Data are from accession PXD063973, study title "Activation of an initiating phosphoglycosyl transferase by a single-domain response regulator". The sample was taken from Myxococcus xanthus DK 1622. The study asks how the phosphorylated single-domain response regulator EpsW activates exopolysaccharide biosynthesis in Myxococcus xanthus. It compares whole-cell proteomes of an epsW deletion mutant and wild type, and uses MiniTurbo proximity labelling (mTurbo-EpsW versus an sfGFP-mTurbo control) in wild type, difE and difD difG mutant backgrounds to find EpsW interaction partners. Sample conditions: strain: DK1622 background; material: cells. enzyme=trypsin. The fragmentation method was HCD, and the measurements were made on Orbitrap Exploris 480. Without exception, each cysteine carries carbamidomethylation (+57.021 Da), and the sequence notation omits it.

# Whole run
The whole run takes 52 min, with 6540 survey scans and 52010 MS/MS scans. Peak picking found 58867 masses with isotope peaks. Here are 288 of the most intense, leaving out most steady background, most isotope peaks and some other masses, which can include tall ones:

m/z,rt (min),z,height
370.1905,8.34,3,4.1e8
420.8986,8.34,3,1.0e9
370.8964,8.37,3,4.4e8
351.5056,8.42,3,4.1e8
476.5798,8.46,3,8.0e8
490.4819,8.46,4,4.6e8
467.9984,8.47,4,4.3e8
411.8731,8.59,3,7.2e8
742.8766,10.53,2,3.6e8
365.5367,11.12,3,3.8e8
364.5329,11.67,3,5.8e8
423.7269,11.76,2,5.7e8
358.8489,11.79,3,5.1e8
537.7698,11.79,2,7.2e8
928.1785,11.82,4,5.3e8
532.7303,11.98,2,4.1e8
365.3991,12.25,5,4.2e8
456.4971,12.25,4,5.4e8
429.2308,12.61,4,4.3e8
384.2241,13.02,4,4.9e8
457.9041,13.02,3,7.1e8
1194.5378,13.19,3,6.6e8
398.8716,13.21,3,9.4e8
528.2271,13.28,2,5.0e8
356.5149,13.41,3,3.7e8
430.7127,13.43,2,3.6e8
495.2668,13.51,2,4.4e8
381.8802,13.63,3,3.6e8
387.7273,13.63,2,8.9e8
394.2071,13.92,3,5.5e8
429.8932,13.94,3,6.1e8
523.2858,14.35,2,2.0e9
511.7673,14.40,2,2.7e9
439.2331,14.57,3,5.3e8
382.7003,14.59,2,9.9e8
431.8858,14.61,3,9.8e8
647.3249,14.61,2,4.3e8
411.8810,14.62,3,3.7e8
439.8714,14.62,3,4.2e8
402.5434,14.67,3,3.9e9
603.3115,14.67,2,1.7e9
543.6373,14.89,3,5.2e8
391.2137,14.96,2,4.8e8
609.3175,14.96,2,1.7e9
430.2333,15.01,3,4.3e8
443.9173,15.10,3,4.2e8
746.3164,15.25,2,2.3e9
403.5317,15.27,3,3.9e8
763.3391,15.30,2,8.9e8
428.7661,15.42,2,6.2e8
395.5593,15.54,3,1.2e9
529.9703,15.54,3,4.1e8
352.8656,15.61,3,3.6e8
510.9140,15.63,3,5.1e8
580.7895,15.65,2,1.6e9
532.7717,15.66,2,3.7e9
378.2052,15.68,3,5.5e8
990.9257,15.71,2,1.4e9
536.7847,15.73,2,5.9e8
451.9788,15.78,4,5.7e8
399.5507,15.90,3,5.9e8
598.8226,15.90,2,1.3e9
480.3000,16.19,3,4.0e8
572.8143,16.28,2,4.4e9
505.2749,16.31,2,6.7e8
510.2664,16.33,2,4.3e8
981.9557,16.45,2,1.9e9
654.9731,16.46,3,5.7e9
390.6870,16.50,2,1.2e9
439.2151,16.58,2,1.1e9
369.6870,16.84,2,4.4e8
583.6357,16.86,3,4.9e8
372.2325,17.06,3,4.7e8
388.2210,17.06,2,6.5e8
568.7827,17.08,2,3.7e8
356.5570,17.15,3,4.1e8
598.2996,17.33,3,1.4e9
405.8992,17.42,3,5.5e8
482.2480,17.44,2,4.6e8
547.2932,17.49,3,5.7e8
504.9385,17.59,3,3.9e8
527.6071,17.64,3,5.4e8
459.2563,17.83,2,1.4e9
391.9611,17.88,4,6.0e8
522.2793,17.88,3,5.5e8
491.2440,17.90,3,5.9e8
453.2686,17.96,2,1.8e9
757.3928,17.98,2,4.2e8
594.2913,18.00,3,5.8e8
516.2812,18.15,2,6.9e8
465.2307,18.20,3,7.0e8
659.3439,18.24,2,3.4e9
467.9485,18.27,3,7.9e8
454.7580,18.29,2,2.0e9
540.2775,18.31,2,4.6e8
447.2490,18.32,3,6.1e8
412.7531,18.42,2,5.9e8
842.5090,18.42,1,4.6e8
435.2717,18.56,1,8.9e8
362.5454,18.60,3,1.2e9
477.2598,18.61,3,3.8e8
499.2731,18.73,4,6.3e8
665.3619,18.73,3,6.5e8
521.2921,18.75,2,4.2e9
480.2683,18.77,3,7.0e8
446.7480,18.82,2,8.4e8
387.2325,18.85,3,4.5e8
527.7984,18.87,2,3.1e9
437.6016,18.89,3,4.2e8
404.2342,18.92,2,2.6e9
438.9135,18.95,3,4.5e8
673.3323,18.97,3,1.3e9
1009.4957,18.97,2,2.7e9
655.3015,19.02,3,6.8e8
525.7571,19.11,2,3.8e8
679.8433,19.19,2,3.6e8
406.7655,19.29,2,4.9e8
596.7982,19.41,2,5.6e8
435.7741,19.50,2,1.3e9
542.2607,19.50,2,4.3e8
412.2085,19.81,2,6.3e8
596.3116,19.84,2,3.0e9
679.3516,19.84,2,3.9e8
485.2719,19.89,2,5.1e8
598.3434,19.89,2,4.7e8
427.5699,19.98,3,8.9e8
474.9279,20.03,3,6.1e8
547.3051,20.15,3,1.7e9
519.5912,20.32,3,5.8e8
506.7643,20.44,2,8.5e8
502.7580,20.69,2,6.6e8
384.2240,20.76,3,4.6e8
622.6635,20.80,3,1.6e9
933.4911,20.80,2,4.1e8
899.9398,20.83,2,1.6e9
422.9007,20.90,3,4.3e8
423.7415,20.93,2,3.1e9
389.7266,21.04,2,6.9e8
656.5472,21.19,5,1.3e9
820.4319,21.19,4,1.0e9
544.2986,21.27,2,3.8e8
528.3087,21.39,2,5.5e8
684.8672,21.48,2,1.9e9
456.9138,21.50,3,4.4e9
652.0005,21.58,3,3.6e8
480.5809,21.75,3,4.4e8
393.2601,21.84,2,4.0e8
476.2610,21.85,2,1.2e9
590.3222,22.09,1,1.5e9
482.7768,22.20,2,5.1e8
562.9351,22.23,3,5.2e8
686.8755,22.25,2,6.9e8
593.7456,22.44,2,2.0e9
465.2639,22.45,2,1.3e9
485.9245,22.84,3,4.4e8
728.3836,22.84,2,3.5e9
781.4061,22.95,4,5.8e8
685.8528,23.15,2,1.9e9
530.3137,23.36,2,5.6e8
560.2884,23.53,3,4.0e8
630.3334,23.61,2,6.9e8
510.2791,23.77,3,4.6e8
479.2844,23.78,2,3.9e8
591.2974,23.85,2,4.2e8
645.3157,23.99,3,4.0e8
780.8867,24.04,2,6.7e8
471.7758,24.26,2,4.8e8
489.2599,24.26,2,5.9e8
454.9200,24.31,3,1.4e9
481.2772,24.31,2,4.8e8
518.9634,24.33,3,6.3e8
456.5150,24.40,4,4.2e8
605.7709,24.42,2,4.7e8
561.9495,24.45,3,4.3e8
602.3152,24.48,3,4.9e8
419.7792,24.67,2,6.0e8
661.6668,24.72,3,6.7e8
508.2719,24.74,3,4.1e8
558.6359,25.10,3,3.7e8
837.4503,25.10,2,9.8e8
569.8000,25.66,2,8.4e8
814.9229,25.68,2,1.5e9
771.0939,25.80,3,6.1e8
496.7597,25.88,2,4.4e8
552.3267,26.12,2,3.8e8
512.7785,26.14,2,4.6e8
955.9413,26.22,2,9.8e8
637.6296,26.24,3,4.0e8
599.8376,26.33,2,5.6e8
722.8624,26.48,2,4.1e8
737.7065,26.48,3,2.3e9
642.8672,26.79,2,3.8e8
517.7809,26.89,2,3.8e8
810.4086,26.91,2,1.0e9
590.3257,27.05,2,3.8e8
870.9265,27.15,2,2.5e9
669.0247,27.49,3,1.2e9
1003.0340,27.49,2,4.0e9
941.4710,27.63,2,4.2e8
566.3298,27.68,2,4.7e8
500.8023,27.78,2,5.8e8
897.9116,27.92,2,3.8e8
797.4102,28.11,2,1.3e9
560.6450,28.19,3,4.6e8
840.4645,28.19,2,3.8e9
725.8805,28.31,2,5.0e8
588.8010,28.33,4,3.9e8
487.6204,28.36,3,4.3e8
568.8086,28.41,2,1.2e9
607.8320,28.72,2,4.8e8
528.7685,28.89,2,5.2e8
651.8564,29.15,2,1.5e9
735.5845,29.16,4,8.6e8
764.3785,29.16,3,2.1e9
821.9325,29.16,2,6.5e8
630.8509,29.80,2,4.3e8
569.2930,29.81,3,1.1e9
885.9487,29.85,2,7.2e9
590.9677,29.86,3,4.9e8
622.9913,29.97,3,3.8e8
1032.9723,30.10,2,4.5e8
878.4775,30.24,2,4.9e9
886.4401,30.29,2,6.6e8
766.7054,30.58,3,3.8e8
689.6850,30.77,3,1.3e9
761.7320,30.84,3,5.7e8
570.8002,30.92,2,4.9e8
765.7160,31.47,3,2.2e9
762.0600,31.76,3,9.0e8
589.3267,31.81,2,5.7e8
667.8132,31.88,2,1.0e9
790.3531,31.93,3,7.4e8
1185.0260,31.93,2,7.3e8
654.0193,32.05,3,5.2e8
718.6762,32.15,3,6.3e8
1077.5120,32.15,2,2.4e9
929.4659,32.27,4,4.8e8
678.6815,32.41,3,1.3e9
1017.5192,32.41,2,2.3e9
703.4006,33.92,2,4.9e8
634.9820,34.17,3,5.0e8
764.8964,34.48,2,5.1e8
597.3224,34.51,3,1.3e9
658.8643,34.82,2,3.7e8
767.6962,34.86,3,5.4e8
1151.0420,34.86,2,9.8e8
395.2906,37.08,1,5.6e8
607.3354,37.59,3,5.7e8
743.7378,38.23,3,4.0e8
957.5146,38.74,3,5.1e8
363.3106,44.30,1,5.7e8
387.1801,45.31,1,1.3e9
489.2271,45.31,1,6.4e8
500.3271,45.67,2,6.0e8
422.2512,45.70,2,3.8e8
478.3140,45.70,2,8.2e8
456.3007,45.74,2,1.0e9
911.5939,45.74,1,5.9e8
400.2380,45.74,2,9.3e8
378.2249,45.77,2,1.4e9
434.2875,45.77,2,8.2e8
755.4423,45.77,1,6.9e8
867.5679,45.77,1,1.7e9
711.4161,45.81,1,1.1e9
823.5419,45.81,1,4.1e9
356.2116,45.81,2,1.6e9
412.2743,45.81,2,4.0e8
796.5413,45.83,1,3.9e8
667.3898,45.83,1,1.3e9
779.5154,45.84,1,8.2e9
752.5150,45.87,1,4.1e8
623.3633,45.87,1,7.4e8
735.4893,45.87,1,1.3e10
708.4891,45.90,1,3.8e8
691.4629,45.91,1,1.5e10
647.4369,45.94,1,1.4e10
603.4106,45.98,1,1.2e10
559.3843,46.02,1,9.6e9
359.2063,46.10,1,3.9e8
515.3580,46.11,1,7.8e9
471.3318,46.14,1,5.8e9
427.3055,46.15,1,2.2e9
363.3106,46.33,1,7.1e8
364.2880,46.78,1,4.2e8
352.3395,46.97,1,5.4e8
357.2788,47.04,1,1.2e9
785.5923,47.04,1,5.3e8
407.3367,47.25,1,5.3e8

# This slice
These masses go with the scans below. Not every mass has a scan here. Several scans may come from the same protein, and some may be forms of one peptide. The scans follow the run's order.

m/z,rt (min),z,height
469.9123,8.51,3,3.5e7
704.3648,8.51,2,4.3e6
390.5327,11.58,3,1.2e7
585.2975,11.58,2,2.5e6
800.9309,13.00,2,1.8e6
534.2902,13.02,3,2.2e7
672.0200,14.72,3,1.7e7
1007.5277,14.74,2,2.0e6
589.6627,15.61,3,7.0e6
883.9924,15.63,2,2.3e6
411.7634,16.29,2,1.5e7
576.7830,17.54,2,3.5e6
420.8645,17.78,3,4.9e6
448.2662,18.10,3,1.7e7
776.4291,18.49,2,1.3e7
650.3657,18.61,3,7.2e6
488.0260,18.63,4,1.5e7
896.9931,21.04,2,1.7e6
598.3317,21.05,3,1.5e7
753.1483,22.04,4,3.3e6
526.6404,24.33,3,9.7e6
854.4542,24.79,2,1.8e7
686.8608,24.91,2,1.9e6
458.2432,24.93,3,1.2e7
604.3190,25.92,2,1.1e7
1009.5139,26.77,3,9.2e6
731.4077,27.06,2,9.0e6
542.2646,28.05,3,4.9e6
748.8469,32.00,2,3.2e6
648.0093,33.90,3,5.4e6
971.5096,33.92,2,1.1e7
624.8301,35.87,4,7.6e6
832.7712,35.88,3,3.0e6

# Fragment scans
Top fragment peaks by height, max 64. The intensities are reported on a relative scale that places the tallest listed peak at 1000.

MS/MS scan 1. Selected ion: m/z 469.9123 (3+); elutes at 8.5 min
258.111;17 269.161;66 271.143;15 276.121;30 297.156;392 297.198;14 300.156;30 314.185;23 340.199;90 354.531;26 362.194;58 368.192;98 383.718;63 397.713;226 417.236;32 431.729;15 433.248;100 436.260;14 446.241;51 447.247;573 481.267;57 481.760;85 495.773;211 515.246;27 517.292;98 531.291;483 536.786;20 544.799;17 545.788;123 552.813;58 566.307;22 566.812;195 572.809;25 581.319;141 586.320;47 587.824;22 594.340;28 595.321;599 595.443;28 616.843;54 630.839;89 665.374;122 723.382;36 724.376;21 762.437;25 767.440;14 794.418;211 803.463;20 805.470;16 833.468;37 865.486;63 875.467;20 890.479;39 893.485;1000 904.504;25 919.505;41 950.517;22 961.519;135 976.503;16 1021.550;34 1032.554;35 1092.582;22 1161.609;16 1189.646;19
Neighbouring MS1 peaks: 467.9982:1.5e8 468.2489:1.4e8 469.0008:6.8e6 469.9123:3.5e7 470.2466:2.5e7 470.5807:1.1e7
Rank 1: VEASGK[+14.0157]HAVPAAGAE - 0.85
From: Serine/threonine protein kinase (MXAN_0871, Q1DDZ1)
Labelled peaks: y3-H2O (258.111), internal AAGA (271.143), y3 (276.121), internal PAAG (297.156), b3 (300.156), b7++ (362.194), internal PAAGA (368.192), b8++ (397.713), b9++ (447.247), b10++ (495.773), y6 (515.246), b11++ (531.291), y12-H2O++ (545.788), b12++ (566.812), b6 (586.320), b13++ (595.321), b14++ (630.839), b7 (723.382), b8 (794.418), a9 (865.486), b9 (893.485), y11 (1021.550), y13-H2O (1161.609), b13 (1189.646)

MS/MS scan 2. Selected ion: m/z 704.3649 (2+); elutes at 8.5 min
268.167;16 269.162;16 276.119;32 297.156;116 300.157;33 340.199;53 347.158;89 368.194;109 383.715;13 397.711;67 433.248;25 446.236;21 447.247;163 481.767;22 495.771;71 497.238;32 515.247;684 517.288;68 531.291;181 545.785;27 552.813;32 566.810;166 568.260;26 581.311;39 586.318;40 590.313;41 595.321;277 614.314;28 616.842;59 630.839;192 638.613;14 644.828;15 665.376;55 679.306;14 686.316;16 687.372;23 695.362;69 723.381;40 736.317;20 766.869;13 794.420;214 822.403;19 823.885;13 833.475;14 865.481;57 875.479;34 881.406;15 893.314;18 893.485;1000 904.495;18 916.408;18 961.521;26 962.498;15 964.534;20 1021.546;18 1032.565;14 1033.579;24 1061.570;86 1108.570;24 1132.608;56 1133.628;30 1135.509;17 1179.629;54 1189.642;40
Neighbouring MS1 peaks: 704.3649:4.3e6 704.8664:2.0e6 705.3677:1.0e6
Same neutral mass as scan 1, in a different charge state and at about the same time. Recurring here: scan 1's b11++, b12++, b13, b13++, b14++, y3, y6 and y11.
Rank 1: VEASGK[+14.0157]HAVPAAGAE - 0.90
From: Serine/threonine protein kinase (MXAN_0871, Q1DDZ1)
Labelled peaks: internal AVP (268.167), y3 (276.119), internal PAAG (297.156), b3 (300.157), y4 (347.158), internal PAAGA (368.194), b8++ (397.711), b9++ (447.247), b10++ (495.771), y6-H2O (497.238), y6 (515.247), b11++ (531.291), y12-H2O++ (545.785), b12++ (566.810), y13-H2O++ (581.311), b6 (586.318), y13++ (590.313), b13++ (595.321), y7 (614.314), b14++ (630.839), p-H2O++ (695.362), b7 (723.381), b8 (794.420), y9 (822.403), b9-H2O (875.479), b9 (893.485), y10 (964.534), y11 (1021.546), a11 (1033.579), b11 (1061.570), y12 (1108.570), b12 (1132.608), y13 (1179.629), b13 (1189.642)

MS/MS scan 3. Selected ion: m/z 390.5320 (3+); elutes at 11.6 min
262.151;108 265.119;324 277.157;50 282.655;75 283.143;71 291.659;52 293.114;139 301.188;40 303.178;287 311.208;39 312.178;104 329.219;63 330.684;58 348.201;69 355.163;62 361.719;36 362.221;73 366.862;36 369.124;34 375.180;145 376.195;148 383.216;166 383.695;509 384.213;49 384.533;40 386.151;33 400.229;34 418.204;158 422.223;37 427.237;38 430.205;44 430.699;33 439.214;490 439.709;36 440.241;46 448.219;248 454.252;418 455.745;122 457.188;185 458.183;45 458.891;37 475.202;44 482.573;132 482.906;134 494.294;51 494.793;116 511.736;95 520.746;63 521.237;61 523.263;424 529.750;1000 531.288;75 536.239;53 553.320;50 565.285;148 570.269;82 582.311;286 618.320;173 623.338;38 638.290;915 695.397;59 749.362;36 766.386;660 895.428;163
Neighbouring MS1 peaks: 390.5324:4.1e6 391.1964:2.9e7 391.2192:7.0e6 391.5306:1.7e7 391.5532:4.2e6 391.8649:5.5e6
Rank 1: QMGSALQAAHR - 0.99
From: Serine/threonine protein kinase (MXAN_0871, Q1DDZ1)
Labelled peaks: y5-NH3++ (283.143), y5++ (291.659), y2 (312.178), y6++ (348.201), y3 (383.216), p-H2O+++ (384.533), b4-H2O (386.151), y8++ (427.237), y4 (454.252), y9++ (455.745), b5-H2O (457.188), b5 (475.202), y5-NH3 (565.285), b6-H2O (570.269), y5 (582.311), y6 (695.397)
Further peaks fit a co-eluting peptide: IYEKDFNSR, 3+, precursor 391.20. Ions: y2 (262.151), b2 (277.157), y3 (376.195), y4 (523.263), y5 (638.290), y6 (766.386), y7 (895.428)

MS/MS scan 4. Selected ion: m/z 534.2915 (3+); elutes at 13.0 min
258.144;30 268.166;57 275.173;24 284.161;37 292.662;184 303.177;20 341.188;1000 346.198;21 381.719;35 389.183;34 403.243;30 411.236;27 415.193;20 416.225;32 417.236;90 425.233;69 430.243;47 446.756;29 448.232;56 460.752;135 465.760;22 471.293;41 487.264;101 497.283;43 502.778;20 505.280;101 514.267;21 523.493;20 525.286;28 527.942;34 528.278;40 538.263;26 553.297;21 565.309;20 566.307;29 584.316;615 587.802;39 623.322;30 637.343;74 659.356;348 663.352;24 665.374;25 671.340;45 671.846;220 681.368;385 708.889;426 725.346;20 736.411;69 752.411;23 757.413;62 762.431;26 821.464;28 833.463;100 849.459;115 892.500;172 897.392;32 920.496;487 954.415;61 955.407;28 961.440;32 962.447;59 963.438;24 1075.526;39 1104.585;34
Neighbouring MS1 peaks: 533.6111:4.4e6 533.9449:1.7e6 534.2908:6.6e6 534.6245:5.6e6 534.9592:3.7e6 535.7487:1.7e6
Rank 1: SPVGRPPSAAPPGPSAR - 0.98
From: Serine/threonine protein kinase (MXAN_0871, Q1DDZ1)
Labelled peaks: b3 (284.161), y6++ (292.662), b7++ (346.198), b9-H2O++ (416.225), b9++ (425.233), y4 (430.243), b10++ (460.752), y5 (487.264), b5 (497.283), y16+++ (505.280), y6-H2O (566.307), y6 (584.316), y14++ (659.356), y7-H2O (663.352), y7 (681.368), y15++ (708.889), y8 (752.411), y16++ (757.413), a9 (821.464), b9 (849.459), a10 (892.500), b10 (920.496), y12 (1104.585)

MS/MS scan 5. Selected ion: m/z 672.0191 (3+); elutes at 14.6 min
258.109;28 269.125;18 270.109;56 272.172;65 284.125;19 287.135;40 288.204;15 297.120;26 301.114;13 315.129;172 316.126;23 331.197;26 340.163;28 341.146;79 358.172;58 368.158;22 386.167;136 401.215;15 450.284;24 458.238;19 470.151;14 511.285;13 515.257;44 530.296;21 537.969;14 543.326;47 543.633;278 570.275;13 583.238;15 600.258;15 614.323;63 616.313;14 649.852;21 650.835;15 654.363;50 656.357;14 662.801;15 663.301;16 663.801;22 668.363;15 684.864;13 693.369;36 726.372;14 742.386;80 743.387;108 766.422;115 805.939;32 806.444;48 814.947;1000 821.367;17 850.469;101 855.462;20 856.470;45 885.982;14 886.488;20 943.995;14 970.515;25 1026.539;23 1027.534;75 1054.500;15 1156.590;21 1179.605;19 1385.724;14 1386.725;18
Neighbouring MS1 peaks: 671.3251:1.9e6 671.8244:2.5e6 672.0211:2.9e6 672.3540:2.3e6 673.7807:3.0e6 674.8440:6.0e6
Rank 1: GADAAPPVRPPAGGAQAGAASPK - 0.90
From: Serine/threonine protein kinase (MXAN_0871, Q1DDZ1)
Labelled peaks: internal ADA (258.109), a4 (287.135), b4-H2O (297.120), b4 (315.129), y3 (331.197), a5 (358.172), b5-H2O (368.158), b5 (386.167), internal PPVR (450.284), b10-NH3++ (458.238), y6 (530.296), y15++ (668.363), y17++ (766.422), y18-H2O++ (805.939), y18-NH3++ (806.444), y18++ (814.947), y19++ (850.469), y20++ (885.982), y20++ isotope (886.488), y22-NH3++ (970.515), y14 (1179.605)
Further peaks fit a co-eluting peptide: DAEGNIQVNEPR, 2+, precursor 671.33. Ions: y2 (272.172), y3 (401.215), y4 (515.257), b6 (600.258), y5 (614.323), y6 (742.386), y7 (855.462), y9 (1026.539)

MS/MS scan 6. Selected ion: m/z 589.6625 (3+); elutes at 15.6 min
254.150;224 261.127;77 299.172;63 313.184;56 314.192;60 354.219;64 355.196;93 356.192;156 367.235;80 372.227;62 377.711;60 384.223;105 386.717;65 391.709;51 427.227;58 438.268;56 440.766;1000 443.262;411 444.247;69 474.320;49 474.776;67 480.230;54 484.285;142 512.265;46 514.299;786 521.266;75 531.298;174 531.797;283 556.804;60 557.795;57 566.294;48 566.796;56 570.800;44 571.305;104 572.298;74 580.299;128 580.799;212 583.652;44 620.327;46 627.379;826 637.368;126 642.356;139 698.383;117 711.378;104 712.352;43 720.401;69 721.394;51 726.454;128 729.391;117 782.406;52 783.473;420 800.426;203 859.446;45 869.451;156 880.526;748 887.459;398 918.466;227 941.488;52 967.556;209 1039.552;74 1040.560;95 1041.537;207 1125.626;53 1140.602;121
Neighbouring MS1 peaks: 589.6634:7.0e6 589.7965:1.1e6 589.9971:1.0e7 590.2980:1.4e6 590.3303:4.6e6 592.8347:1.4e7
Rank 1: SKAGVAQSASPGVLAAQPK - 0.99
From: Serine/threonine protein kinase (MXAN_0871, Q1DDZ1)
Labelled peaks: internal PGV (254.150), internal VAQ (299.172), y6++ (314.192), y3-NH3 (355.196), b8-H2O++ (356.192), internal PGVL (367.235), y3 (372.227), internal LAAQ (384.223), b9-H2O++ (391.709), internal PGVLA (438.268), y9++ (440.766), b5 (443.262), y10++ (484.285), b12-H2O++ (512.265), b6 (514.299), b12++ (521.266), b13++ (570.800), y6 (627.379), b7 (642.356), b16++ (698.383), b8-H2O (711.378), y7 (726.454), b8 (729.391), y8 (783.473), b9 (800.426), b10-H2O (869.451), y9 (880.526), b10 (887.459), y10 (967.556), b12 (1041.537), y12 (1125.626), b13 (1140.602)

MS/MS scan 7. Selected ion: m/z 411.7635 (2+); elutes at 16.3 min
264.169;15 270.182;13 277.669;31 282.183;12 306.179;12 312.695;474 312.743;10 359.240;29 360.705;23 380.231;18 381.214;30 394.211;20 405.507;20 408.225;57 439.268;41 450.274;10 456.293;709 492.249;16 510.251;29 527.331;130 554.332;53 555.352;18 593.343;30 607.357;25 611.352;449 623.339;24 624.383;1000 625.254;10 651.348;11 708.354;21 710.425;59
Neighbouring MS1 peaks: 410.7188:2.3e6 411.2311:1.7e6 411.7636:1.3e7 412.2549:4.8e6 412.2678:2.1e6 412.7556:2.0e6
Rank 1: VVPAPIAR - 0.99
From: Serine/threonine protein kinase (MXAN_0871, Q1DDZ1)
Labelled peaks: y5++ (264.169), internal API (282.183), y6++ (312.695), y3 (359.240), y4-NH3 (439.268), internal PAPIA (450.274), y4 (456.293), y5 (527.331), y6-NH3 (607.357), y6 (624.383)

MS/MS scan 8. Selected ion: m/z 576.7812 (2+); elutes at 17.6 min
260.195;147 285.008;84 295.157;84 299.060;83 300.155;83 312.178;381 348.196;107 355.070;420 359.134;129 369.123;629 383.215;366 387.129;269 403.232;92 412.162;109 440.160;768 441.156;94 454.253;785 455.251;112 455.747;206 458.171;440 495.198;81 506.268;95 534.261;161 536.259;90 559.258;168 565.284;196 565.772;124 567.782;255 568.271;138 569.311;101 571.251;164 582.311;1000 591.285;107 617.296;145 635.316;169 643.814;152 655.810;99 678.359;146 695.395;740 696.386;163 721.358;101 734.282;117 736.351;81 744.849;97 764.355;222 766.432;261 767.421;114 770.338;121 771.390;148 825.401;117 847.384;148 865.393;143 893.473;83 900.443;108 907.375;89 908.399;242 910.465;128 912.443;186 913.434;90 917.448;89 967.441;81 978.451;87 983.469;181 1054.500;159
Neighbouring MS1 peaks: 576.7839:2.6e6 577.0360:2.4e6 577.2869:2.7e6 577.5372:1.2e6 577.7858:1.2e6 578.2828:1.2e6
Relative to scan 3, this peptide measures about 17.03 Da lighter. Shared peaks include scan 3's y2, y3, y4, y5, y6, y6++ and y9++. Moved by the same mass: that scan's b5 to 458.171.
Rank 1: [-17.0265]-QMGSALQAAHR - 0.99
From: Serine/threonine protein kinase (MXAN_0871, Q1DDZ1)
Labelled peaks: y2 (312.178), y6++ (348.196), b4-H2O (369.123), y3 (383.215), b4 (387.129), b5-H2O (440.160), y4 (454.253), y9++ (455.747), b5 (458.171), y5-NH3 (565.284), p-H2O++ (567.782), p-NH3++ (568.271), b6 (571.251), y5 (582.311), y6 (695.395), y7 (766.432), b10 (978.451)

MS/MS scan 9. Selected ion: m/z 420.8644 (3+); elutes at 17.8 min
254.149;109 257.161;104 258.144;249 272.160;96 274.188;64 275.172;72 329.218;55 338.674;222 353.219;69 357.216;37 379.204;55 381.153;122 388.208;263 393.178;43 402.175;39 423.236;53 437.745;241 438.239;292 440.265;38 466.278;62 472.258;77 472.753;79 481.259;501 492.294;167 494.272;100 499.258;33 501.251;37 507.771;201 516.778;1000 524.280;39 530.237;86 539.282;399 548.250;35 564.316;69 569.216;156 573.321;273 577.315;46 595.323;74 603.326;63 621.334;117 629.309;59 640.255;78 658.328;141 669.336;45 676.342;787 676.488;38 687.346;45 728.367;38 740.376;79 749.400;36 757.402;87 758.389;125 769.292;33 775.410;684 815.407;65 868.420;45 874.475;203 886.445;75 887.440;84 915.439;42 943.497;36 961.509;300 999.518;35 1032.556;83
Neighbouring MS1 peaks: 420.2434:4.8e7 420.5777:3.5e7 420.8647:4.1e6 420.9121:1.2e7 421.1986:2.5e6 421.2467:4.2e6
Rank 1: HDAGMGAEAFVR - 0.90
From: Serine/threonine protein kinase (MXAN_0871, Q1DDZ1)
Labelled peaks: y2-NH3 (257.161), y2 (274.188), b4 (381.153), y4 (492.294), b6 (569.216), y5-H2O (603.326), y5 (621.334), b7 (640.255), y7 (749.400), b8 (769.292)

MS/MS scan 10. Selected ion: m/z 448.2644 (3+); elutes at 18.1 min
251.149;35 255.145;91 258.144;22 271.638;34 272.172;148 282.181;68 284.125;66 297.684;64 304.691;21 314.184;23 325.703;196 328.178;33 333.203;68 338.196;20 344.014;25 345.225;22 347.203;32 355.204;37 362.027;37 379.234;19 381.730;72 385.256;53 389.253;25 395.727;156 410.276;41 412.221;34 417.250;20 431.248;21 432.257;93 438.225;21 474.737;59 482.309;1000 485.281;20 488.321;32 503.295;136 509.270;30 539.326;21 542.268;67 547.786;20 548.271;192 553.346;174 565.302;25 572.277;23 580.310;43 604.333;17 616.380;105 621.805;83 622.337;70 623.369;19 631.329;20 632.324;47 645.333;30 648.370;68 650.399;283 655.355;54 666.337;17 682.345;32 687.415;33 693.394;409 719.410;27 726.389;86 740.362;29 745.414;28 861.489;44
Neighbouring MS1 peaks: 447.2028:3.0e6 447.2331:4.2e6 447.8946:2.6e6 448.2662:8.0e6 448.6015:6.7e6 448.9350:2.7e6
Rank 1: GPEKPLAPAPLPR - 0.98
From: Serine/threonine protein kinase (MXAN_0871, Q1DDZ1)
Labelled peaks: y2-NH3 (255.145), internal EK (258.144), y2 (272.172), internal PLA (282.181), b3 (284.125), y6++ (325.703), b7-H2O++ (338.196), b7++ (347.203), internal PLAP (379.234), y3 (385.256), b8++ (395.727), internal KPLA (410.276), b4 (412.221), b9++ (431.248), y4 (482.309), b5 (509.270), y5 (553.346), y6 (650.399), b7 (693.394), b9 (861.489)

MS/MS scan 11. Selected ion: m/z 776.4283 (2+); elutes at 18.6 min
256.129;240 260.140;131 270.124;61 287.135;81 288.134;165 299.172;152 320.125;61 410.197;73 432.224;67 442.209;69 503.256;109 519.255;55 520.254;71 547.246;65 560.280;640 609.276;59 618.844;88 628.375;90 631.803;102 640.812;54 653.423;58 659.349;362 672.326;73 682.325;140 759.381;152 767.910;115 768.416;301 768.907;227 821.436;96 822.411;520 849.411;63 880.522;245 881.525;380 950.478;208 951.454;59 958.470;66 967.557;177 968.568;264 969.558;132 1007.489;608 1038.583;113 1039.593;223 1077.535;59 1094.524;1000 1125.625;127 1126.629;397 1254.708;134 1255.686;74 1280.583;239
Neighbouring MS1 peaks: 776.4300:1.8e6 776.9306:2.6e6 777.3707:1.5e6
Compared with scan 6, the neutral mass is about 215.12 Da lighter. The peaks in common include that scan's y9, y10 and y12. Shifted by that mass: that scan's b6 to 299.172 (b4 here), b10 to 672.326 (b8 here).
Rank 1: AGVAQSASPGVLAAQPK - 0.90
From: Serine/threonine protein kinase (MXAN_0871, Q1DDZ1)
Labelled peaks: b4 (299.172), b5-NH3 (410.197), y13-NH3++ (618.844), b8 (672.326), p-NH3++ (767.910), y9 (880.522), y10 (967.557), y11 (1038.583), y12 (1125.625)

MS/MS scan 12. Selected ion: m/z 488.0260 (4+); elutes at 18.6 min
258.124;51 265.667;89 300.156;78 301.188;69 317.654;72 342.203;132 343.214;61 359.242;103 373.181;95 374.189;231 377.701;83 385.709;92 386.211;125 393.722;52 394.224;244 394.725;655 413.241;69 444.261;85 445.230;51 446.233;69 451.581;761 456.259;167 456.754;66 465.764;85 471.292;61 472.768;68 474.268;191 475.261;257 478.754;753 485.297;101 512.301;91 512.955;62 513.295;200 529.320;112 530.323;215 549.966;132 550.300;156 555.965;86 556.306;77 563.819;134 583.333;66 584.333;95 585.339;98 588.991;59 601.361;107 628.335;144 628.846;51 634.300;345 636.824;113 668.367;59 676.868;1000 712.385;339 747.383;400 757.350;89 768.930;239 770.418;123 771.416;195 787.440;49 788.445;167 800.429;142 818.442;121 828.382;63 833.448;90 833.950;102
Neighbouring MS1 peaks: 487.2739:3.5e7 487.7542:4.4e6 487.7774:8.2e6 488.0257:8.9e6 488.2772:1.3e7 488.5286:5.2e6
Rank 1: LAVELAPESKPETVPGRR - 0.99
From: Serine/threonine protein kinase (MXAN_0871, Q1DDZ1)
Labelled peaks: internal AVE (300.156), internal VEL (342.203), y6++ (343.214), b4 (413.241), y12+++ (451.581), y8++ (456.259), y13+++ (475.261), y4 (485.297), y14+++ (512.955), y15+++ (555.965), y10++ (563.819), y16+++ (588.991), y11++ (628.335), y12++ (676.868), y13++ (712.385), y14++ (768.930), y15++ (833.448), y15++ isotope (833.950)
Further peaks fit a co-eluting peptide: QVLCDALR, 2+, precursor 487.76. Ions: y3 (359.242), y4 (474.268), y5 (634.300), y6 (747.383)

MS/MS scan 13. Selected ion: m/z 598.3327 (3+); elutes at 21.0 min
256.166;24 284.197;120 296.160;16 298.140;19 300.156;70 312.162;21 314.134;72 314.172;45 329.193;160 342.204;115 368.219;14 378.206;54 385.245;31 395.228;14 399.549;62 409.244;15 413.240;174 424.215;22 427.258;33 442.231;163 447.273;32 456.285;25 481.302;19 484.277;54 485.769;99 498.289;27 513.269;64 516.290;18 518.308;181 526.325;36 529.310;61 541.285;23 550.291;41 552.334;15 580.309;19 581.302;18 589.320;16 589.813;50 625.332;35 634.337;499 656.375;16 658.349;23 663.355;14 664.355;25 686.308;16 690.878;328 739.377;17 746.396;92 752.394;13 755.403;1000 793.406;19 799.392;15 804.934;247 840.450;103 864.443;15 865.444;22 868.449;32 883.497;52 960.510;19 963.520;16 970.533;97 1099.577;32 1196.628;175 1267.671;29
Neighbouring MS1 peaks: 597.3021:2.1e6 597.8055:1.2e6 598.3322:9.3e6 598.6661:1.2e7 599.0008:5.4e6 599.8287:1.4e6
Compared with scan 12, the neutral mass is about 156.10 Da lighter. Recurring here: scan 12's b4. Moved by the same mass, divided by the ion's charge: that scan's y4 to 329.193 (y3 here), y8++ to 378.206 (y7++ here), y10++ to 485.769 (y9++ here), y11++ to 550.291 (y10++ here), y13++ to 634.337 (y12++ here).
Rank 1: LAVELAPESKPETVPGR - 0.99
From: Serine/threonine protein kinase (MXAN_0871, Q1DDZ1)
Labelled peaks: b3 (284.197), internal ELA-H2O (296.160), internal APE (298.140), internal AVE (300.156), internal PES (314.134), internal ELA (314.172), y3 (329.193), internal VEL (342.204), y7++ (378.206), a4 (385.245), b4-H2O (395.228), b4 (413.240), internal PESK (442.231), y9++ (485.769), b5 (526.325), y5 (529.310), y10-H2O++ (541.285), y10++ (550.291), y11-H2O++ (589.813), y12-H2O++ (625.332), y12++ (634.337), y6 (658.349), y13++ (690.878), y14-H2O++ (746.396), y7 (755.403), y15++ (804.934), y16++ (840.450), y8 (883.497), y9 (970.533), y10 (1099.577), y11 (1196.628), y12 (1267.671)

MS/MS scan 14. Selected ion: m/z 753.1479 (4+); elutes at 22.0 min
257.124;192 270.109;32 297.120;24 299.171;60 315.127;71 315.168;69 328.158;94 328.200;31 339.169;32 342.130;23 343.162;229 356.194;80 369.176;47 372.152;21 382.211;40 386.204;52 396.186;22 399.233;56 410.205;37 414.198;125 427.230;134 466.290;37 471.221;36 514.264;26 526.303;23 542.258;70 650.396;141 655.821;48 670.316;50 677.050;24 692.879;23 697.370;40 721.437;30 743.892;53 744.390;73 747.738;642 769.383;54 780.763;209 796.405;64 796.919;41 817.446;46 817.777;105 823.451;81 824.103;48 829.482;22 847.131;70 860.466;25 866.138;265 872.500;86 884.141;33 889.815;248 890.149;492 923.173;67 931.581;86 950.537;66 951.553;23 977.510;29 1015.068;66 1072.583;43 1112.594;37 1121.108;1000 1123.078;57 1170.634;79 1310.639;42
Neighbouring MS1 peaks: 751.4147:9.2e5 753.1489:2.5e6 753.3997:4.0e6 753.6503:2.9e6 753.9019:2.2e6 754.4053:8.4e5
Rank 1: DGAVAGAQVPDEGVSASRGPEKPLAPAPLPR - 0.90
From: Serine/threonine protein kinase (MXAN_0871, Q1DDZ1)
Labelled peaks: internal GAQ (257.124), internal AQV (299.171), a4 (315.168), internal PDE (342.130), b4 (343.162), internal GAQV (356.194), a5 (386.204), b5-H2O (396.186), b5 (414.198), y9++ (466.290), b6 (471.221), a7 (514.264), b7 (542.258), y6 (650.396), b8 (670.316), y20+++ (677.050), y7 (721.437), y22+++ (747.738), b9 (769.383), y23+++ (780.763), y24+++ (823.451), y25+++ (847.131), y26+++ (866.138), y17++ (872.500), y27+++ (889.815), y27+++ isotope (890.149), y9 (931.581), y19++ (950.537), y20++ (1015.068), y21++ (1072.583), y22-NH3++ (1112.594), y22++ (1121.108), y23++ (1170.634)

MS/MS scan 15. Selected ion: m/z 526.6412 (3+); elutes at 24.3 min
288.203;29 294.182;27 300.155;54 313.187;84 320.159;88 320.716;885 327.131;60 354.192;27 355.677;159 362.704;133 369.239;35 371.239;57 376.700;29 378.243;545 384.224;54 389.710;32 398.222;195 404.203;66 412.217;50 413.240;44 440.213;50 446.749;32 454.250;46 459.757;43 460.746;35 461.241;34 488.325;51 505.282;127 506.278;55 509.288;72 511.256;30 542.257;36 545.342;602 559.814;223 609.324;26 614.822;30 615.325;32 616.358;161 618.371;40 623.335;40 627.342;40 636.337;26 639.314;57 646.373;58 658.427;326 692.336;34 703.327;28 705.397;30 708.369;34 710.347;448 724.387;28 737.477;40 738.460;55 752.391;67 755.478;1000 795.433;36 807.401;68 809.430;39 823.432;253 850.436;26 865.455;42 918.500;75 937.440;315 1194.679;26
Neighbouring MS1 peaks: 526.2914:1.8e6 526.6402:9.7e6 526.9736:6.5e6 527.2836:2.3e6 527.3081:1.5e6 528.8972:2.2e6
Rank 1: APSKPNDIPLGTVLR - 0.90
From: Serine/threonine protein kinase (MXAN_0871, Q1DDZ1)
Labelled peaks: y2 (288.203), internal PSK (313.187), internal PND (327.131), b7++ (355.677), y7-H2O++ (369.239), y7++ (378.243), b4 (384.224), b8++ (412.217), internal PNDI (440.213), b9++ (460.746), y5 (545.342), internal PSKPND (639.314), y6 (658.427), b7-H2O (692.336), b7 (710.347), y7 (755.478), a8 (795.433), b8 (823.432), y11 (1194.679)

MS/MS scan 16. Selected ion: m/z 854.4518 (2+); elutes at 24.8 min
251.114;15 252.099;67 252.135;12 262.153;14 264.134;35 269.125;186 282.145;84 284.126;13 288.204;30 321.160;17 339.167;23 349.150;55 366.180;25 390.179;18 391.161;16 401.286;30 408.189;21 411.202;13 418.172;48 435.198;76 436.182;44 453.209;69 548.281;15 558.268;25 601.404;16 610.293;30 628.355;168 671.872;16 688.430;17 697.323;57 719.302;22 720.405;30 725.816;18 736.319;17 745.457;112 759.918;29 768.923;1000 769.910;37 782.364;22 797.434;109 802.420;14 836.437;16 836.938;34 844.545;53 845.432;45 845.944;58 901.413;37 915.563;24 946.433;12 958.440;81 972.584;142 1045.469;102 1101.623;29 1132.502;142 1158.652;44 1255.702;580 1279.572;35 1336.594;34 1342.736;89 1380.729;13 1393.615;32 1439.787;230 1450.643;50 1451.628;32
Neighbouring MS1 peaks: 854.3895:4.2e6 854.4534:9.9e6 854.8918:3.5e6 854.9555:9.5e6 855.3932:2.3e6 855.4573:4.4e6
Rank 1: NGPPSPGEGAVGSTVLLR - 0.99
From: Serine/threonine protein kinase (MXAN_0871, Q1DDZ1)
Labelled peaks: b3-H2O (251.114), b3-NH3 (252.099), internal GPP (252.135), internal PPS-H2O (264.134), b3 (269.125), internal PPS (282.145), internal PGE (284.126), y2 (288.204), internal GPPS (339.167), b4-NH3 (349.150), b4 (366.180), y3 (401.286), b5-H2O (435.198), b5-NH3 (436.182), b5 (453.209), y5 (601.404), y13++ (628.355), y14++ (671.872), y6 (688.430), b8-NH3 (719.302), y7 (745.457), y16-H2O++ (759.918), y16++ (768.923), y17++ (797.434), p-NH3++ (845.944), y9 (915.563), b11-NH3 (946.433), y10 (972.584), y11 (1101.623), y12 (1158.652), y13 (1255.702), y14 (1342.736), y15 (1439.787)
Further peaks fit a co-eluting peptide: GSLGGGFSSGGFSGGSFSR, 2+, precursor 854.39. Ions: y2 (262.153), y6 (610.293), y7 (697.323), y9 (901.413), y10 (958.440), y11 (1045.469), y12 (1132.502), y13 (1279.572), y14 (1336.594), y15 (1393.615), y16 (1450.643)

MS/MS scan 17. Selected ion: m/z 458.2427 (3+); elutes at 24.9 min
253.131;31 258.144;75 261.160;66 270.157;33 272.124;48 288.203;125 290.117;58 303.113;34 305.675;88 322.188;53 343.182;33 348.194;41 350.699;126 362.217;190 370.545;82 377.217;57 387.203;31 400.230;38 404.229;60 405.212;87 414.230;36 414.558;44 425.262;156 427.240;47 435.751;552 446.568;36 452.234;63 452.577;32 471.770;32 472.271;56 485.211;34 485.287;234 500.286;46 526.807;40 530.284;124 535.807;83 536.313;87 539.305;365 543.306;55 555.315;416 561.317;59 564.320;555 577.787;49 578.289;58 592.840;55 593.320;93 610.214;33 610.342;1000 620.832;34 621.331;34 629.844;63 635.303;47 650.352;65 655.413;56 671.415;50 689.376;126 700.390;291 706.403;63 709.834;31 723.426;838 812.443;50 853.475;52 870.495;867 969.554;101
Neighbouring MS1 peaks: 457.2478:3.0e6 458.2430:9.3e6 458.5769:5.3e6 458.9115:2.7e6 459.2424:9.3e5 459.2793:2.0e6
Rank 1: GGMGTVFLANHLR - 0.99
From: Serine/threonine protein kinase (MXAN_0871, Q1DDZ1)
Labelled peaks: internal GTV (258.144), internal FL (261.160), y4++ (270.157), y2 (288.203), internal MGT (290.117), b4 (303.113), y5++ (305.675), internal TVF (348.194), y6++ (362.217), internal GTVF (405.212), y3 (425.262), y7-NH3++ (427.240), y7++ (435.751), y8++ (485.287), y9-H2O++ (526.807), y9++ (535.807), y9++ isotope (536.313), y4 (539.305), y10-H2O++ (555.315), y10++ (564.320), y5-NH3 (593.320), y5 (610.342), y11-H2O++ (620.832), y11-NH3++ (621.331), y11++ (629.844), y6-NH3 (706.403), y6 (723.426), y7-NH3 (853.475), y7 (870.495), y8 (969.554)

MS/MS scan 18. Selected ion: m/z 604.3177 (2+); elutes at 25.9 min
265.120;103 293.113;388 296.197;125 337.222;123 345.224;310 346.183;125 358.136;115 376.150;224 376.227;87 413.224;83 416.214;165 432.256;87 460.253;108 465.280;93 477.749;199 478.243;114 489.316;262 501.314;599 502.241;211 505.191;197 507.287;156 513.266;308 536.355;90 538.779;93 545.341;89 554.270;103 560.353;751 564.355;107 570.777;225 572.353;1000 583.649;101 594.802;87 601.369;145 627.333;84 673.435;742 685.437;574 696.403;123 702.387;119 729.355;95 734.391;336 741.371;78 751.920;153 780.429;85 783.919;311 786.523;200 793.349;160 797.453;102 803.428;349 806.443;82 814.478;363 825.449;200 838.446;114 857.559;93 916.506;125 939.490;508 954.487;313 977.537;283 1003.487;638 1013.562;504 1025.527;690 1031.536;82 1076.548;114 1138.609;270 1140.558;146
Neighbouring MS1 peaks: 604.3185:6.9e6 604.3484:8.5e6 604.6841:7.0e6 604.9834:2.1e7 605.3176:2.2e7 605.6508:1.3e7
Rank 1: ETYEIAGVLGR - 0.99
From: Serine/threonine protein kinase (MXAN_0871, Q1DDZ1)
Labelled peaks: y3 (345.224), b3-H2O (376.150), y5 (501.314), b4-H2O (505.191), y6 (572.353), y7 (685.437), y8-NH3 (797.453), y8 (814.478), y9 (977.537)
Further peaks fit a co-eluting peptide: QLKEQVAPLSDAELLR, 3+, precursor 604.01. Ions: y5 (601.369), y7 (803.428), y8 (916.506), y9 (1013.562)

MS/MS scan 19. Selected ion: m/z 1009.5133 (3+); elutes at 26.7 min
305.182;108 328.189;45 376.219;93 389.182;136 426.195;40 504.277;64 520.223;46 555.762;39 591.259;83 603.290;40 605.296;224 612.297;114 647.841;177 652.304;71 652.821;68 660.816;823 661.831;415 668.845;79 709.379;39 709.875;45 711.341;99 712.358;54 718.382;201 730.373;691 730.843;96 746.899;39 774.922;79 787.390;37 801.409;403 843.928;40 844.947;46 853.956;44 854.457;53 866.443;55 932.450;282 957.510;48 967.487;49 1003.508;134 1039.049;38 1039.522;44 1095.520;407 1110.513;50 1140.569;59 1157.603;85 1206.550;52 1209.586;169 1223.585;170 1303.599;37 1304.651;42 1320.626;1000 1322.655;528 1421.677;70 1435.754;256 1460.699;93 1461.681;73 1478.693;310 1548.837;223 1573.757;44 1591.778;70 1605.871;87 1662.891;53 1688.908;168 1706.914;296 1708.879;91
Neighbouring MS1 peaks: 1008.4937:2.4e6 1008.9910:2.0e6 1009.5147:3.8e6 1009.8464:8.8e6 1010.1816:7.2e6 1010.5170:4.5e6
Rank 1: VIDSQSVHTQGGILLGTPQYMAPEQATGK - 0.99
From: Serine/threonine protein kinase (MXAN_0871, Q1DDZ1)
Labelled peaks: y3 (305.182), b3 (328.189), y4 (376.219), internal PQY (389.182), internal APEQ (426.195), y5 (504.277), internal PQYM (520.223), internal PQYMA (591.259), y11-H2O++ (603.290), b12++ (605.296), y12-NH3++ (652.304), y12++ (660.816), b14-H2O++ (709.379), b14-H2O++ isotope (709.875), y13++ (711.341), b7-NH3 (712.358), b14++ (718.382), y7 (730.373), y14-H2O++ (730.843), b15++ (774.922), y15-H2O++ (787.390), y8 (801.409), y16-H2O++ (843.928), b17-H2O++ (844.947), b17++ (853.956), b17++ isotope (854.457), b8 (866.443), y9 (932.450), b19-H2O++ (957.510), b9 (967.487), p-H2O+++ (1003.508), b20-NH3++ (1039.522), y10 (1095.520), b22-NH3++ (1140.569), y11-NH3 (1206.550), b12 (1209.586), y12-NH3 (1303.599), b13-H2O (1304.651), y12 (1320.626), y13 (1421.677), b14 (1435.754), y14-NH3 (1461.681), y14 (1478.693), b15 (1548.837), y15-H2O (1573.757), y15 (1591.778), b16 (1605.871), b17-H2O (1688.908), b17 (1706.914)

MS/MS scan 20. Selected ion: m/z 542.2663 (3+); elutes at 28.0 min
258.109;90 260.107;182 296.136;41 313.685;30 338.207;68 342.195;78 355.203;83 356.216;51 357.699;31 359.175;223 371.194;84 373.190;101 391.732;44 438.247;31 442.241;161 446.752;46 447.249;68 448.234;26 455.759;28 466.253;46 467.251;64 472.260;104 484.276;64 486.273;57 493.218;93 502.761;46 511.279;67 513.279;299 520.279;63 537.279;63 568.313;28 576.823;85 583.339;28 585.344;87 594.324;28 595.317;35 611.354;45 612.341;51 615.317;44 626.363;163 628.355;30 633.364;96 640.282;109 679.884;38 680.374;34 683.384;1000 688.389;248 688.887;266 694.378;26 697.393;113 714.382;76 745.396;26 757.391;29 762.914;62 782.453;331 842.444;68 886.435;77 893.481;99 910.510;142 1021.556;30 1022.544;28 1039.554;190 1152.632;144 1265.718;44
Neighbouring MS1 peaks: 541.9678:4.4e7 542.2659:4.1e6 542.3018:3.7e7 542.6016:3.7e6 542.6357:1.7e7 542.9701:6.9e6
Rank 1: KGPMTLEEVFSCAR - 0.90
From: Serine/threonine protein kinase (MXAN_0871, Q1DDZ1)
Labelled peaks: y4 (493.218), b6 (628.355), y5 (640.282), b7 (757.391), b8 (886.435)
Further peaks fit a co-eluting peptide: VMQLLEQVGLASHAK, 3+, precursor 541.97. Ions: b3 (359.175), y4 (442.241), b4 (472.260), y5 (513.279), b5 (585.344), y6 (626.363), y7 (683.384), b6 (714.382), y8 (782.453), b7 (842.444), y9 (910.510), y10 (1039.554), y11 (1152.632), y12 (1265.718)

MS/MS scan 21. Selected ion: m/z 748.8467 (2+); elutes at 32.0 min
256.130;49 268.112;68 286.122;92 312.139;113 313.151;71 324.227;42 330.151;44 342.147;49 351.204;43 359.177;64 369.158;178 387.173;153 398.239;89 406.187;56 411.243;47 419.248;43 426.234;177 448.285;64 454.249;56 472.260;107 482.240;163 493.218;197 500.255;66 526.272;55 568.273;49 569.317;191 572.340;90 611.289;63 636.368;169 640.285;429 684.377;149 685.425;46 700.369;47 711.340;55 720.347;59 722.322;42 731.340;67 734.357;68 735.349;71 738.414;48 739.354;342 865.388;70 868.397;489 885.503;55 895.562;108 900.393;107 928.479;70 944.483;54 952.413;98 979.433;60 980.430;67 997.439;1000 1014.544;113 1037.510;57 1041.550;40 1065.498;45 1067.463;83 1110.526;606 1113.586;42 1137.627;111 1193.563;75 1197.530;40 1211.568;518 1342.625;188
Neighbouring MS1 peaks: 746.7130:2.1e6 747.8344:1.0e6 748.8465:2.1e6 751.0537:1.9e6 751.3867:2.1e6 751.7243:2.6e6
Compared with scan 20, the neutral mass is about 128.10 Da lighter. Shared peaks include that scan's y4 and y5. Moved by the same mass: that scan's b6 to 500.255 (b5 here).
Rank 1: GPMTLEEVFSCAR - 0.99
From: Serine/threonine protein kinase (MXAN_0871, Q1DDZ1)
Labelled peaks: b3-H2O (268.112), b3 (286.122), a4 (359.177), b4-H2O (369.158), b4 (387.173), y3 (406.187), a5 (472.260), b5-H2O (482.240), y4 (493.218), b5 (500.255), b6-H2O (611.289), y5 (640.285), y12-H2O++ (711.340), y12++ (720.347), y6-NH3 (722.322), y6 (739.354), y7 (868.397), y8-H2O (979.433), y8-NH3 (980.430), y8 (997.439), y9 (1110.526), y10-H2O (1193.563), y10 (1211.568), y11 (1342.625)

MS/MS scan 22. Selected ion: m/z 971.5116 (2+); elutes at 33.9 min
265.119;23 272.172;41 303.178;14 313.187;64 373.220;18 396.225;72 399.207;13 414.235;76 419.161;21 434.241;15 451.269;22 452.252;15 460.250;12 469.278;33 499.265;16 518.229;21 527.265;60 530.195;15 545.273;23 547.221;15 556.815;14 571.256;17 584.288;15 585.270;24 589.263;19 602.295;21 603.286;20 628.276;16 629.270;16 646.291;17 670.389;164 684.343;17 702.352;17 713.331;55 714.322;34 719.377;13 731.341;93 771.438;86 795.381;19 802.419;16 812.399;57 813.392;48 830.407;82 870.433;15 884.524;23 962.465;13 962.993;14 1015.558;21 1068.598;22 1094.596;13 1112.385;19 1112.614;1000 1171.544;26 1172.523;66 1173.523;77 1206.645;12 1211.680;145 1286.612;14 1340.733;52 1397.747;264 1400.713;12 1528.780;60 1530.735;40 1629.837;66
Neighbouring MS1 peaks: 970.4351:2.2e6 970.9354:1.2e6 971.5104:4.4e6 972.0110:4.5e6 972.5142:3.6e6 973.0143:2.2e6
Rank 1: ALQTMGEVPMLTPLSTPR - 0.99
From: Serine/threonine protein kinase (MXAN_0871, Q1DDZ1)
Labelled peaks: y2 (272.172), b3 (313.187), y3 (373.220), b4-H2O (396.225), b4 (414.235), internal TMGE (419.161), y4 (460.250), b5-H2O (527.265), b5 (545.273), y10++ (556.815), b6-H2O (584.288), b6-NH3 (585.270), b6 (602.295), y6 (670.389), b7-H2O (713.331), b7-NH3 (714.322), b7 (731.341), y7 (771.438), a8 (802.419), b8-H2O (812.399), b8-NH3 (813.392), b8 (830.407), y8 (884.524), p-NH3++ (962.993), y9 (1015.558), y10-H2O (1094.596), y10 (1112.614), y11 (1211.680), y12 (1340.733), y13 (1397.747), y14 (1528.780), y15 (1629.837)

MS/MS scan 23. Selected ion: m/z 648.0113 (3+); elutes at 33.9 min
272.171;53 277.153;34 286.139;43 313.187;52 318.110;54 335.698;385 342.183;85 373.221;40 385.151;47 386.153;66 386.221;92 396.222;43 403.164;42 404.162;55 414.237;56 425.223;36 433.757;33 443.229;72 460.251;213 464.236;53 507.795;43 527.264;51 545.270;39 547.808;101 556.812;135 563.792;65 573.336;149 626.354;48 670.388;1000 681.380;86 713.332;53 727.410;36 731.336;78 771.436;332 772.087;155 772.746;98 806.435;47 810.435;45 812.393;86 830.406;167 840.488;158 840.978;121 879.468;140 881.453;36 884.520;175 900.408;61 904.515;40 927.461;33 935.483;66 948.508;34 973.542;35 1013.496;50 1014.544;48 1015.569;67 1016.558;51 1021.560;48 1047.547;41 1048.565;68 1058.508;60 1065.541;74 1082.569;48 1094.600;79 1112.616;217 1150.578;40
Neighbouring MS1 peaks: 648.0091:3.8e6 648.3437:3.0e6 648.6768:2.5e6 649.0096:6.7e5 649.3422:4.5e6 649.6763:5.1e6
Same neutral mass as scan 22, in a different charge state and at about the same time. The peaks in common include scan 22's y3, y4, y6, y7, y8, y9, y10 and y10++.
Rank 1: ALQTMGEVPMLTPLSTPR - 0.99
From: Serine/threonine protein kinase (MXAN_0871, Q1DDZ1)
Labelled peaks: y2 (272.171), internal GEV (286.139), b3 (313.187), internal MGE (318.110), y6++ (335.698), internal PML (342.183), y3 (373.221), y7++ (386.221), b4-H2O (396.222), b4 (414.237), y8-H2O++ (433.757), y4-NH3 (443.229), y4 (460.251), b5-H2O (527.264), b5 (545.270), y10-H2O++ (547.808), y10++ (556.812), y5 (573.336), y6 (670.388), b7-H2O (713.332), b7 (731.336), y7 (771.436), b8-H2O (812.393), b8 (830.406), y8 (884.520), b9 (927.461), y9 (1015.569), b10 (1058.508), y10-H2O (1094.600), y10 (1112.616)

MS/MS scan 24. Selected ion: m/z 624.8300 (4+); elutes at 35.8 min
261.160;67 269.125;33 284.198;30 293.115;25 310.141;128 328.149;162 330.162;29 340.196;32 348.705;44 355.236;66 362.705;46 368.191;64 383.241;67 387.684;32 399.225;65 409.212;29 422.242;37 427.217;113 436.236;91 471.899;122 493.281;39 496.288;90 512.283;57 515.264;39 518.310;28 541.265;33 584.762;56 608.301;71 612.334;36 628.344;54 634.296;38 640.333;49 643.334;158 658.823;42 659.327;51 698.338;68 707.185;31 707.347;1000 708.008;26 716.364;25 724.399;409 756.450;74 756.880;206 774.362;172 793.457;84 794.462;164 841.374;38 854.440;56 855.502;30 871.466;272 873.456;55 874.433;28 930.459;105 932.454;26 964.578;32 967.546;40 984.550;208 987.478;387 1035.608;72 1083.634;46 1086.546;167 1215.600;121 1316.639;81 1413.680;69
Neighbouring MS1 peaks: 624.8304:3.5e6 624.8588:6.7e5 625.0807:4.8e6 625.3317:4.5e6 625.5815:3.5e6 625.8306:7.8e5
Rank 1: DLKPGNVFLVPTEVGGVMMEHVK - 0.99
From: Serine/threonine protein kinase (MXAN_0871, Q1DDZ1)
Labelled peaks: internal FL (261.160), internal PGN (269.125), internal PTE-H2O (310.141), internal PTE (328.149), b7++ (362.705), internal PGNV (368.191), y3 (383.241), y6++ (387.684), internal VPTE (427.217), b8++ (436.236), y13+++ (471.899), b5-H2O (493.281), y4 (512.283), internal PGNVF (515.264), internal PTEVGG (541.265), y11++ (608.301), internal PGNVFL (628.344), y5 (643.334), y12++ (658.823), y12++ isotope (659.327), y13-H2O++ (698.338), y13++ (707.347), b7 (724.399), y14++ (756.880), y6 (774.362), b8-NH3 (854.440), b8 (871.466), y8 (930.459), b9 (984.550), y9 (987.478), b10 (1083.634), y10 (1086.546), y11 (1215.600), y12 (1316.639), y13 (1413.680)

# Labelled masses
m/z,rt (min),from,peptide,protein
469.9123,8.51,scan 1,VEASGK[+14.0157]HAVPAAGAE,Serine/threonine protein kinase (Q1DDZ1)
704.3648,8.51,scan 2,VEASGK[+14.0157]HAVPAAGAE,Serine/threonine protein kinase (Q1DDZ1)
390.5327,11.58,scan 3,QMGSALQAAHR,Serine/threonine protein kinase (Q1DDZ1)
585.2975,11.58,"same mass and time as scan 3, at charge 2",QMGSALQAAHR,Serine/threonine protein kinase (Q1DDZ1)
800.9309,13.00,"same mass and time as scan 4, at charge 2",SPVGRPPSAAPPGPSAR,Serine/threonine protein kinase (Q1DDZ1)
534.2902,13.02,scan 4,SPVGRPPSAAPPGPSAR,Serine/threonine protein kinase (Q1DDZ1)
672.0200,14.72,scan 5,GADAAPPVRPPAGGAQAGAASPK,Serine/threonine protein kinase (Q1DDZ1)
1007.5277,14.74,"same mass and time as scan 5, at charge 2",GADAAPPVRPPAGGAQAGAASPK,Serine/threonine protein kinase (Q1DDZ1)
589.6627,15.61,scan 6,SKAGVAQSASPGVLAAQPK,Serine/threonine protein kinase (Q1DDZ1)
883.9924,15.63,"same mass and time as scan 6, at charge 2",SKAGVAQSASPGVLAAQPK,Serine/threonine protein kinase (Q1DDZ1)
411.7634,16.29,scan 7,VVPAPIAR,Serine/threonine protein kinase (Q1DDZ1)
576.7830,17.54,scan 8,[-17.0265]-QMGSALQAAHR,Serine/threonine protein kinase (Q1DDZ1)
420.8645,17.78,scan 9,HDAGMGAEAFVR,Serine/threonine protein kinase (Q1DDZ1)
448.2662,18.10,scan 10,GPEKPLAPAPLPR,Serine/threonine protein kinase (Q1DDZ1)
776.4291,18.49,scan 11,AGVAQSASPGVLAAQPK,Serine/threonine protein kinase (Q1DDZ1)
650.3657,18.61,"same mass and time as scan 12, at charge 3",LAVELAPESKPETVPGRR,Serine/threonine protein kinase (Q1DDZ1)
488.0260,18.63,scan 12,LAVELAPESKPETVPGRR,Serine/threonine protein kinase (Q1DDZ1)
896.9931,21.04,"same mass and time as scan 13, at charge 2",LAVELAPESKPETVPGR,Serine/threonine protein kinase (Q1DDZ1)
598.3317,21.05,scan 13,LAVELAPESKPETVPGR,Serine/threonine protein kinase (Q1DDZ1)
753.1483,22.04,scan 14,DGAVAGAQVPDEGVSASRGPEKPLAPAPLPR,Serine/threonine protein kinase (Q1DDZ1)
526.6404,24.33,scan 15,APSKPNDIPLGTVLR,Serine/threonine protein kinase (Q1DDZ1)
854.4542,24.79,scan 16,NGPPSPGEGAVGSTVLLR,Serine/threonine protein kinase (Q1DDZ1)
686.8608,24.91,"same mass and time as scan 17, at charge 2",GGMGTVFLANHLR,Serine/threonine protein kinase (Q1DDZ1)
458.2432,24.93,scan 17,GGMGTVFLANHLR,Serine/threonine protein kinase (Q1DDZ1)
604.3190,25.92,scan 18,ETYEIAGVLGR,Serine/threonine protein kinase (Q1DDZ1)
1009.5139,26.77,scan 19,VIDSQSVHTQGGILLGTPQYMAPEQATGK,Serine/threonine protein kinase (Q1DDZ1)
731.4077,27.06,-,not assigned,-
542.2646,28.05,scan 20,KGPMTLEEVFSCAR,Serine/threonine protein kinase (Q1DDZ1)
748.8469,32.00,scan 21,GPMTLEEVFSCAR,Serine/threonine protein kinase (Q1DDZ1)
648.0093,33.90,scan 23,ALQTMGEVPMLTPLSTPR,Serine/threonine protein kinase (Q1DDZ1)
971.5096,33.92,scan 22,ALQTMGEVPMLTPLSTPR,Serine/threonine protein kinase (Q1DDZ1)
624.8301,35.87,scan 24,DLKPGNVFLVPTEVGGVMMEHVK,Serine/threonine protein kinase (Q1DDZ1)
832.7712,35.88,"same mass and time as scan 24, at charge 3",DLKPGNVFLVPTEVGGVMMEHVK,Serine/threonine protein kinase (Q1DDZ1)

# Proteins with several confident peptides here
- Scans 1, 2, 3, 4, 5, 6, 7, 8, 9, 10, 11, 12, 13, 14, 15, 16, 17, 18, 19, 20, 21, 22, 23 and 24: 21 peptides of Serine/threonine protein kinase (MXAN_0871, Q1DDZ1). These scans cover residues 2-40, 53-64, 112-136, 143-165, 174-202, 291-326, 394-418, 424-477, 500-536 and 566-580 of its 580 residues.